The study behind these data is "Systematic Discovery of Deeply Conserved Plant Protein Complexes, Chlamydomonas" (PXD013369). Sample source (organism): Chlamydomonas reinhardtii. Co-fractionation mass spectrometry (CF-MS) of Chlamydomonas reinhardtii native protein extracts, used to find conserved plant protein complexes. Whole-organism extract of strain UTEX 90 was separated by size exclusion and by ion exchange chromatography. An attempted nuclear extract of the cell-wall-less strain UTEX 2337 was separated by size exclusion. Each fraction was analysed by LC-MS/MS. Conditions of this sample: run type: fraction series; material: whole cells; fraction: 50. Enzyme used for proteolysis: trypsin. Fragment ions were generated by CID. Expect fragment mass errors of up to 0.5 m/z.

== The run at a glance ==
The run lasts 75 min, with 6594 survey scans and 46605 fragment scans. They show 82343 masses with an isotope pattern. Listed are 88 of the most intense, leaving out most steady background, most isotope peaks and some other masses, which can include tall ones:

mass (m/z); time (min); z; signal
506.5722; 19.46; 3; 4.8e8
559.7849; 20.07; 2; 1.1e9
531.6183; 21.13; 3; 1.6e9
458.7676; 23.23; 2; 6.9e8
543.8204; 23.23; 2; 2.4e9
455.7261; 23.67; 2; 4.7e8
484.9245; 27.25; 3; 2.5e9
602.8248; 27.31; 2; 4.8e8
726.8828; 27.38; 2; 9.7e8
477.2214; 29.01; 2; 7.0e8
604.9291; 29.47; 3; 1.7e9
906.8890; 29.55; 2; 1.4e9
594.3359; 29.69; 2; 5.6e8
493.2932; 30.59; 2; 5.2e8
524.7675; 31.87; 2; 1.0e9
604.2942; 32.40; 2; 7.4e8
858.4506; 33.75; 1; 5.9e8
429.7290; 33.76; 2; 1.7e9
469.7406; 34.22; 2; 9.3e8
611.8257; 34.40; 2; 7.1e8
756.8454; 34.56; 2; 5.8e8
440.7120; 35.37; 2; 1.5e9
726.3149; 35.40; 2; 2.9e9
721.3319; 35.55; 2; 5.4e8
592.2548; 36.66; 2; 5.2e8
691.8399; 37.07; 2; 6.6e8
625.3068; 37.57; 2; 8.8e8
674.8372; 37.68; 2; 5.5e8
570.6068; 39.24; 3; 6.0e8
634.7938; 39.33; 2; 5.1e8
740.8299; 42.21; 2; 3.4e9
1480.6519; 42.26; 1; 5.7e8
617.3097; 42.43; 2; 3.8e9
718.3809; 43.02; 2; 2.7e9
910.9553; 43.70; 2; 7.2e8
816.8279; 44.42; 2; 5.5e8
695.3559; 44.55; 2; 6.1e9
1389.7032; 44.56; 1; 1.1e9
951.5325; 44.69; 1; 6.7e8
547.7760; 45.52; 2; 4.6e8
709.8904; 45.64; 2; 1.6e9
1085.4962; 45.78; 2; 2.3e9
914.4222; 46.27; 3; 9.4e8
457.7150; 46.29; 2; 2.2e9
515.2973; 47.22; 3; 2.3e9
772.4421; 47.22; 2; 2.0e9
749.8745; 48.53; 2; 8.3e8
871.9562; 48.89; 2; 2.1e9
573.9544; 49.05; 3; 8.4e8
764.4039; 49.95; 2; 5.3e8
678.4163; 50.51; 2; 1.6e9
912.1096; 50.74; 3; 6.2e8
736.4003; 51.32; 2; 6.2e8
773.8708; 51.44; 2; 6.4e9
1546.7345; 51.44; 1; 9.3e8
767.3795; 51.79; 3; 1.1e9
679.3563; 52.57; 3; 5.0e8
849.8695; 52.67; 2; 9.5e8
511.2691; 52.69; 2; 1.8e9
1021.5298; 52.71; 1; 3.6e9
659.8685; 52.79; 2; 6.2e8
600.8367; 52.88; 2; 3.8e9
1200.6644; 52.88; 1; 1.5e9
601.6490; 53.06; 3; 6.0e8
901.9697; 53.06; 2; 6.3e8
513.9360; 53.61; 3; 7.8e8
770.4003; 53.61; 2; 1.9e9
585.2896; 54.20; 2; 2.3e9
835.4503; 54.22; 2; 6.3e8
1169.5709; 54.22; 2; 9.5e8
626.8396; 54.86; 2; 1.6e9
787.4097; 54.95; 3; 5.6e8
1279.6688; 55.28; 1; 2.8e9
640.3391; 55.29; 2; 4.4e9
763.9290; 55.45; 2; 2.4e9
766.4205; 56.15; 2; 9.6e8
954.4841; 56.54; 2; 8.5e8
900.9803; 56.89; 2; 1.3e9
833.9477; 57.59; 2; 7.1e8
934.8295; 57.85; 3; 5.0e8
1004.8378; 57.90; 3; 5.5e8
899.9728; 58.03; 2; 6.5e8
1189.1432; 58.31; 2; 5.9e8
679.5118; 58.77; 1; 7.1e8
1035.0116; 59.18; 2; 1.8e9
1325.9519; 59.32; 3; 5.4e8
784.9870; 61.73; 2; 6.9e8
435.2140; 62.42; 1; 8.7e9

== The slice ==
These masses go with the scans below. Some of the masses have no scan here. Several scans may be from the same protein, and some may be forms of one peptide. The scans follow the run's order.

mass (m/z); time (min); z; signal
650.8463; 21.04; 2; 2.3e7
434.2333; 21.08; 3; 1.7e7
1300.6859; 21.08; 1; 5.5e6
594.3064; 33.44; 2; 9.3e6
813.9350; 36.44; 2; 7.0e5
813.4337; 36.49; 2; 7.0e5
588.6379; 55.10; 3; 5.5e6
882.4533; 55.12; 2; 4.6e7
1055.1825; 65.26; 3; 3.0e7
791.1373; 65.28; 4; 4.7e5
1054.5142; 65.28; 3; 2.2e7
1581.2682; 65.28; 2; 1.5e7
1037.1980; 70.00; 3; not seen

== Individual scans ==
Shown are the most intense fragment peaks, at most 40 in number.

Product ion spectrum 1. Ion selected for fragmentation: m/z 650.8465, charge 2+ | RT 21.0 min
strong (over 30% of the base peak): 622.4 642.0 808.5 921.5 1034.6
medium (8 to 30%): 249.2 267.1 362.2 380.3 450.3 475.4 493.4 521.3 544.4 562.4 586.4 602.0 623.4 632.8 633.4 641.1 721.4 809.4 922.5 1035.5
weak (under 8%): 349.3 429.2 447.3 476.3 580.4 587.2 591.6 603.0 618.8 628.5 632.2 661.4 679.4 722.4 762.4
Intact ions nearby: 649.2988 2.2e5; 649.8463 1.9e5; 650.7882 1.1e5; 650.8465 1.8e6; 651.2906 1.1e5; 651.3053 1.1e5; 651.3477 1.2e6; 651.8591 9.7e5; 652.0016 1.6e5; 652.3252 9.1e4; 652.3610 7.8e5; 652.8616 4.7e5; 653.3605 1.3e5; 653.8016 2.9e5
Leading candidate: EHILSVTATSSR (99%)
Source protein: Alpha-amylase (CHLRE_08g362450v5, A0A2K3DGK5)
Ion assignments:
y3 349.3
y4 450.3
y5 521.3
y6 622.4
y7 721.4
y8 808.5
y9 921.5
y10 1034.6
y11^2+ 586.4
b2 267.1
b3 380.3
b4 493.4
b5 580.4
b6 679.4
b2-18 249.2
b3-18 362.2
b4-18 475.4
b5-18 562.4
b6-18 661.4
b7-18 762.4
precursor-18^2+ 642.0
y6 isotope 623.4
y7 isotope 722.4
y8 isotope 809.4
y9 isotope 922.5
y10 isotope 1035.5

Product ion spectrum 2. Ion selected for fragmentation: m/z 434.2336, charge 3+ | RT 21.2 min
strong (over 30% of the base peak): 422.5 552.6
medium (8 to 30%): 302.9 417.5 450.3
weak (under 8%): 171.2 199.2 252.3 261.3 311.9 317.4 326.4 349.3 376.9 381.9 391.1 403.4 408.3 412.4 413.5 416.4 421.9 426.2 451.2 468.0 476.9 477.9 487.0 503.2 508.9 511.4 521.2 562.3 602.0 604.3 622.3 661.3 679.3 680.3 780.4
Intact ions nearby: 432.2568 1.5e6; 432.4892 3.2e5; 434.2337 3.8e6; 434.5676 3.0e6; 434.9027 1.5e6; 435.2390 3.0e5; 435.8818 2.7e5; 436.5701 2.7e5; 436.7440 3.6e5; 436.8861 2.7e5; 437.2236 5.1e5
The same neutral mass as scan 1, at another charge and at about the same time. Recurring here: that scan's b6, y3, y4, y5 and y6.
Leading candidate: EHILSVTATSSR (90%)
Source protein: Alpha-amylase (CHLRE_08g362450v5, A0A2K3DGK5)
Ion assignments:
y3 349.3
y4 450.3
y5 521.2
y6 622.3
y6^2+ 311.9
b6 679.3
b7 780.4
b8^2+ 426.2
b9^2+ 476.9
y5-18 503.2
y6-18 604.3
y6-18^2+ 302.9
b6-18 661.3
b8-18^2+ 417.5
y4 isotope 451.2
b6 isotope 680.3

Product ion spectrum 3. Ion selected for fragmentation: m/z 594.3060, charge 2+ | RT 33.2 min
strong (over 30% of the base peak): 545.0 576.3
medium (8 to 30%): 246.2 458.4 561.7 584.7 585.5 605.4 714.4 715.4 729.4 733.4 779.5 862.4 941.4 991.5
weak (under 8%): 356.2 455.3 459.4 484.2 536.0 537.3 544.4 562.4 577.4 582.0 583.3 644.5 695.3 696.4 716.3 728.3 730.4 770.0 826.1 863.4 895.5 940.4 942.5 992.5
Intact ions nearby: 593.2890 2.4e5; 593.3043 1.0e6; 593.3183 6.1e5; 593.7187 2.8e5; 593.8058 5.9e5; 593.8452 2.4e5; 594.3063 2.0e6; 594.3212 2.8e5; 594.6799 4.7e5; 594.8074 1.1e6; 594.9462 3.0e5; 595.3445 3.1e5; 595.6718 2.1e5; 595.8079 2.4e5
Leading candidate: VPEEQFPSVR (99%)
Source protein: Alpha-amylase (CHLRE_08g362450v5, A0A2K3DGK5)
Ion assignments:
y4 458.4
y5 605.4
y6 733.4
y7 862.4
y8 991.5
y9^2+ 545.0
b4 455.3
b5 583.3
b6 730.4
y6-18 715.4
y4 isotope 459.4
y7 isotope 863.4
y8 isotope 992.5

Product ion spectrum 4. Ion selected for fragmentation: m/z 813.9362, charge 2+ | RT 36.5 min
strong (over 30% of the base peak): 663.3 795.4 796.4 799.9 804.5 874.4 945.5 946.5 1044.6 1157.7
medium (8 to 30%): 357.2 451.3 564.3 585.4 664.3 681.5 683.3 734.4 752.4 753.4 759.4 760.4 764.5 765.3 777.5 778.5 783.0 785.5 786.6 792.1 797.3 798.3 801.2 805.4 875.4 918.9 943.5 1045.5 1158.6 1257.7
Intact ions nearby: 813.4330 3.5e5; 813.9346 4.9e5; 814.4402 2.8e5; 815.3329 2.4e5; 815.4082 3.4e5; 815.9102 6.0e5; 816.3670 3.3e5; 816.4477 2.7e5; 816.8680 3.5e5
Leading candidate: GPGGTVLVADTNNAAIR as its M+1 isotope (90%)
Source protein: Thioredoxin domain-containing protein (CHLRE_13g586050v5, A0A2K3D0R0)
Ion assignments:
y7 759.4
y8 874.4
y9 945.5
y10 1044.6
y11 1157.7
b8 681.5
b9 752.4
b6-18 451.3
b7-18 564.3
b8-18 663.3
b9-18 734.4
precursor-18^2+ 804.5
b8-18 isotope 664.3
y8 isotope 875.4
y9 isotope 946.5
y10 isotope 1045.5
y11 isotope 1158.6

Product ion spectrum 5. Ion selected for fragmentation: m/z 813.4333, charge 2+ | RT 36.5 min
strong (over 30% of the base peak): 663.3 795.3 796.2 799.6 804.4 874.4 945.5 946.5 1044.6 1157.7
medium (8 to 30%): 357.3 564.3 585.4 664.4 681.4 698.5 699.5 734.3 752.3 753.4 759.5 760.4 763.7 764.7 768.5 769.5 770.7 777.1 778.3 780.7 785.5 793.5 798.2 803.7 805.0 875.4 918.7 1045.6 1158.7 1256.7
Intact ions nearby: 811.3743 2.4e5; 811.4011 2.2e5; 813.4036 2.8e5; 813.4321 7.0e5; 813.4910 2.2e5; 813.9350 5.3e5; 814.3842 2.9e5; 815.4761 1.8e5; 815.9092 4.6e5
Leading candidate: GPGGTVLVADTNNAAIR (90%)
Source protein: Thioredoxin domain-containing protein (CHLRE_13g586050v5, A0A2K3D0R0)
Ion assignments:
y7 759.5
y8 874.4
y9 945.5
y10 1044.6
y11 1157.7
y12 1256.7
b8 681.4
b9 752.3
b7-18 564.3
b8-18 663.3
b9-18 734.3
precursor-18^2+ 804.4
b8-18 isotope 664.4
y7 isotope 760.4
y8 isotope 875.4
y9 isotope 946.5
y10 isotope 1045.6
y11 isotope 1158.7

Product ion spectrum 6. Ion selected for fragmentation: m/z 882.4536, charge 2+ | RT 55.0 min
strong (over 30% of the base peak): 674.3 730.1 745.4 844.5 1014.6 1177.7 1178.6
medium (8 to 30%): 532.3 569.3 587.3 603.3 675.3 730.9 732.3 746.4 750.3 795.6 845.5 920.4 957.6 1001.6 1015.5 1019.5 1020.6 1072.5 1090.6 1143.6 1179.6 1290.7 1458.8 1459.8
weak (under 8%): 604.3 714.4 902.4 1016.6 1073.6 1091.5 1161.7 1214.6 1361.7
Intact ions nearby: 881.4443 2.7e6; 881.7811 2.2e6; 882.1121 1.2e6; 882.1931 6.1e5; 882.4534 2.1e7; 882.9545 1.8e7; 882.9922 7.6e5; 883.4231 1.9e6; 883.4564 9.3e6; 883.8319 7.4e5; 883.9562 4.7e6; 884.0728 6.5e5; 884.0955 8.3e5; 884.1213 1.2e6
Leading candidate: SSMPAIYGIVAAAEVER (99%)
Source protein: Alpha-amylase (CHLRE_08g362450v5, A0A2K3DGK5)
Ion assignments:
y4 532.3
y5 603.3
y6 674.3
y7 745.4
y8 844.5
y9 957.6
y10 1014.6
y11 1177.7
y12 1290.7
y14 1458.8
y14^2+ 730.1
y15^2+ 795.6
b6 587.3
b7 750.3
b9 920.4
b10 1019.5
b11 1090.6
b12 1161.7
b6-18 569.3
b7-18 732.3
b9-18 902.4
b10-18 1001.6
b11-18 1072.5
b12-18 1143.6
b13-18 1214.6
y5 isotope 604.3
y6 isotope 675.3
y7 isotope 746.4
y8 isotope 845.5
y10 isotope 1015.5
b10 isotope 1020.6
b11-18 isotope 1073.6
b11 isotope 1091.5
y11 isotope 1178.6
y14 isotope 1459.8

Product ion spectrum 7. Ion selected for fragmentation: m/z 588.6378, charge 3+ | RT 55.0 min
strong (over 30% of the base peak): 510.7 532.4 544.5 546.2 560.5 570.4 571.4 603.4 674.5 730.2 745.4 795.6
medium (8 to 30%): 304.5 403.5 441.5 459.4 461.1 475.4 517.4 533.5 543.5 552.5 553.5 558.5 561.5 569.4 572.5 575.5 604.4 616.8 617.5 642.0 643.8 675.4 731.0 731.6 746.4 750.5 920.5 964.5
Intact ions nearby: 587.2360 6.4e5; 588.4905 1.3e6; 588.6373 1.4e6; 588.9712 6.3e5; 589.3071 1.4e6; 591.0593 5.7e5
Same neutral mass as scan 6, in a different charge state and at about the same time. The peaks in common include that scan's b7, b9, y4, y5, y6, y7 and y14^2+.
Leading candidate: SSMPAIYGIVAAAEVER (99%)
Source protein: Alpha-amylase (CHLRE_08g362450v5, A0A2K3DGK5)
Ion assignments:
y2 304.5
y4 532.4
y5 603.4
y6 674.5
y7 745.4
y14^2+ 730.2
b7 750.5
b9 920.5
b9^2+ 461.1
b10^2+ 510.7
b11^2+ 546.2
b13^2+ 616.8
b6-18 569.4
y15^2+ or b16^2+ 795.6
y4 isotope 533.5
y5 isotope 604.4
y6 isotope 675.4
y7 isotope 746.4

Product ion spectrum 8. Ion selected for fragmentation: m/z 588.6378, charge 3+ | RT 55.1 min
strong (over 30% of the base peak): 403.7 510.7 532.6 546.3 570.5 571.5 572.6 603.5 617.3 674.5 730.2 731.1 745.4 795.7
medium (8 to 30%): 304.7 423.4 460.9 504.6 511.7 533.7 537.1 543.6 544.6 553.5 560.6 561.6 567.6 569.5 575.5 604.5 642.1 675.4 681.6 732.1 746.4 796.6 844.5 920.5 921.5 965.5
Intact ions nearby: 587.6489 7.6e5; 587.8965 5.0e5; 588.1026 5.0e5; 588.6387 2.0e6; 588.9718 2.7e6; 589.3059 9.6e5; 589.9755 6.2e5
The same precursor as scan 7 and at about the same time. The peaks in common include scan 7's b9, b9^2+, b10^2+, y4, y5, y6, y7 and y14^2+.
Leading candidate: SSMPAIYGIVAAAEVER (99%)
Source protein: Alpha-amylase (CHLRE_08g362450v5, A0A2K3DGK5)
Ion assignments:
y4 532.6
y5 603.5
y6 674.5
y7 745.4
y8 844.5
y14^2+ 730.2
b9 920.5
b9^2+ 460.9
b10^2+ 510.7
b6-18 569.5
b11-18^2+ 537.1
y13^2+ or b14^2+ 681.6
y15^2+ or b16^2+ 795.7
y4 isotope 533.7
y5 isotope 604.5
y6 isotope 675.4
y7 isotope 746.4
b9 isotope 921.5

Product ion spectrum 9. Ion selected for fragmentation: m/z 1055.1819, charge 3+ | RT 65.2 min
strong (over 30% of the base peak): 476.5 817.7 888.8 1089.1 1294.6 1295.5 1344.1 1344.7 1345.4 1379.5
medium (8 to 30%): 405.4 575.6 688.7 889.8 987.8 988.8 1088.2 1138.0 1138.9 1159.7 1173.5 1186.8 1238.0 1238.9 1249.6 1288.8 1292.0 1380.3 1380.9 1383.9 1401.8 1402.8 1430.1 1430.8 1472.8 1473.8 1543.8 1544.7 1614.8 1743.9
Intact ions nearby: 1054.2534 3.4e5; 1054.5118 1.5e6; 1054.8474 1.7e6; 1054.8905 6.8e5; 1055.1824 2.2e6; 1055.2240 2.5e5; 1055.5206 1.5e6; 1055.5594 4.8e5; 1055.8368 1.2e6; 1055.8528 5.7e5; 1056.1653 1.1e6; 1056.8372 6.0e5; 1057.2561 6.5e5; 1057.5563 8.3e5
Leading candidate: SQSTQNDVDALELAAAEMTQ(+0.98)AVAELVATER as its M+1 isotope (70%); else SQSTQNDVDALELAAAEMTQAVAELVATER as its M+2 isotope (10%)
The 1 Da shift has two readings: isotope or deamidation.
Source protein: Alpha-amylase (CHLRE_08g362450v5, A0A2K3DGK5)
Ion assignments (best match):
y3 405.4
y4 476.5
y5 575.6
y6 688.7
y7 817.7
y8 888.8
y9 987.8
b11 1159.7
b13 1401.8
b14 1472.8
b15 1543.8
b16 1614.8
b17 1743.9
b25^2+ 1294.6
b26^2+ 1344.1
b27^2+ 1379.5
b13-18 1383.9
b12 or y12 1288.8
y8 isotope 889.8
b13 isotope 1402.8
b14 isotope 1473.8
b15 isotope 1544.7

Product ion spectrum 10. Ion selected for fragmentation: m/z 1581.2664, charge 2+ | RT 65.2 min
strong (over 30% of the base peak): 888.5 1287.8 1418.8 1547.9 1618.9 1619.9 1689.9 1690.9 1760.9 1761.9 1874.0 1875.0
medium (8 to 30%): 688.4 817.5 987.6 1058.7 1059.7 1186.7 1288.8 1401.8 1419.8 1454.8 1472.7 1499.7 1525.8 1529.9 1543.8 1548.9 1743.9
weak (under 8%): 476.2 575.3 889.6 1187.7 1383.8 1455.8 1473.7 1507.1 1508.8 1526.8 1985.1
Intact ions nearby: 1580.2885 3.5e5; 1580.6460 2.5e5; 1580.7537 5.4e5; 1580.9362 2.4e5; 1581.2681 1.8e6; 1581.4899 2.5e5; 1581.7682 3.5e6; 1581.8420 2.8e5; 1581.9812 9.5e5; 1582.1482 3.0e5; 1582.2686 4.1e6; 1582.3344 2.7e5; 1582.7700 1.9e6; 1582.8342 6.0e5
Leading candidate: SQSTQNDVDALELAAAEMTQAVAELVATER (99%)
Source protein: Alpha-amylase (CHLRE_08g362450v5, A0A2K3DGK5)
Ion assignments:
y4 476.2
y5 575.3
y6 688.4
y7 817.5
y8 888.5
y9 987.6
y10 1058.7
y11 1186.7
y12 1287.8
y13 1418.8
y14 1547.9
y15 1618.9
y16 1689.9
y17 1760.9
y18 1874.0
b13 1401.8
b14 1472.7
b15 1543.8
b17 1743.9
y14-18 1529.9
y19-18 1985.1
b13-18 1383.8
b14-18 1454.8
b15-18 1525.8
y8 isotope 889.6
y10 isotope 1059.7
y11 isotope 1187.7
y13 isotope 1419.8
y14 isotope 1548.9
y15 isotope 1619.9
y16 isotope 1690.9
y17 isotope 1761.9

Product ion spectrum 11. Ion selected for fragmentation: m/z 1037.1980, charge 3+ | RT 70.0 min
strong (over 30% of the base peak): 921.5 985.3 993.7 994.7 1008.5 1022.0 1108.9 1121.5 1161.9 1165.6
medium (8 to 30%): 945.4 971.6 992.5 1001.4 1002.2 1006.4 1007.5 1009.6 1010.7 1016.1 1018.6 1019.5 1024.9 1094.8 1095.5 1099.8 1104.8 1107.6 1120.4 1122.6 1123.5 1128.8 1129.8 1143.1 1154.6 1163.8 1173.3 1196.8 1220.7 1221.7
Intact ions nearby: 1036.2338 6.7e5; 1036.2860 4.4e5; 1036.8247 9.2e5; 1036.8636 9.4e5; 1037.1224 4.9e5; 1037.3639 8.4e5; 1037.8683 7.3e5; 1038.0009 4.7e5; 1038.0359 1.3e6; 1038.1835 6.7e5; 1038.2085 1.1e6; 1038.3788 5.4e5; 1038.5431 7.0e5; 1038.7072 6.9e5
Leading candidate: DKAHLLMSLTGGFSSAGLTVISASITSDDGR as its M+2 isotope (60%)
Source protein: Alpha-amylase (CHLRE_08g362450v5, A0A2K3DGK5), if the peptide is right
Ion assignments:
y9 921.5
y10 1008.5
y11 1121.5
y12 1220.7
b23^2+ 1129.8
b24^2+ 1173.3
y11 isotope 1122.6
y12 isotope 1221.7

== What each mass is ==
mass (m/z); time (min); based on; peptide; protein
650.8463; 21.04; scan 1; EHILSVTATSSR; Alpha-amylase (A0A2K3DGK5)
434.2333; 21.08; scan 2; EHILSVTATSSR; Alpha-amylase (A0A2K3DGK5)
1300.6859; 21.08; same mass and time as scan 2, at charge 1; EHILSVTATSSR; Alpha-amylase (A0A2K3DGK5)
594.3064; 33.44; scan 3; VPEEQFPSVR; Alpha-amylase (A0A2K3DGK5)
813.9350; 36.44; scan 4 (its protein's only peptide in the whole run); GPGGTVLVADTNNAAIR as its M+1 isotope; Thioredoxin domain-containing protein (A0A2K3D0R0) (rests on one peptide)
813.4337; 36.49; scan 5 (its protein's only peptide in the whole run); GPGGTVLVADTNNAAIR; Thioredoxin domain-containing protein (A0A2K3D0R0) (rests on one peptide)
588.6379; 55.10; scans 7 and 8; SSMPAIYGIVAAAEVER; Alpha-amylase (A0A2K3DGK5)
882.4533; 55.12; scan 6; SSMPAIYGIVAAAEVER; Alpha-amylase (A0A2K3DGK5)
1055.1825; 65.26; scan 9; SQSTQNDVDALELAAAEMTQ(+0.98)AVAELVATER as its M+1 isotope (uncertain); Alpha-amylase (A0A2K3DGK5)
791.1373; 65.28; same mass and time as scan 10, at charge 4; SQSTQNDVDALELAAAEMTQAVAELVATER; Alpha-amylase (A0A2K3DGK5)
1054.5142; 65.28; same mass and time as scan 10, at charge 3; SQSTQNDVDALELAAAEMTQAVAELVATER; Alpha-amylase (A0A2K3DGK5)
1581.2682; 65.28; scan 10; SQSTQNDVDALELAAAEMTQAVAELVATER; Alpha-amylase (A0A2K3DGK5)
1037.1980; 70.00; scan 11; DKAHLLMSLTGGFSSAGLTVISASITSDDGR as its M+2 isotope (uncertain); Alpha-amylase (A0A2K3DGK5), if the peptide is right

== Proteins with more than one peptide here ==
- Scans 1, 2, 3, 6, 7, 8, 9 and 10: 4 peptides of Alpha-amylase (CHLRE_08g362450v5, A0A2K3DGK5). These scans cover residues 151-189 and 195-224 of its 706 residues. Scan 11 may belong here too.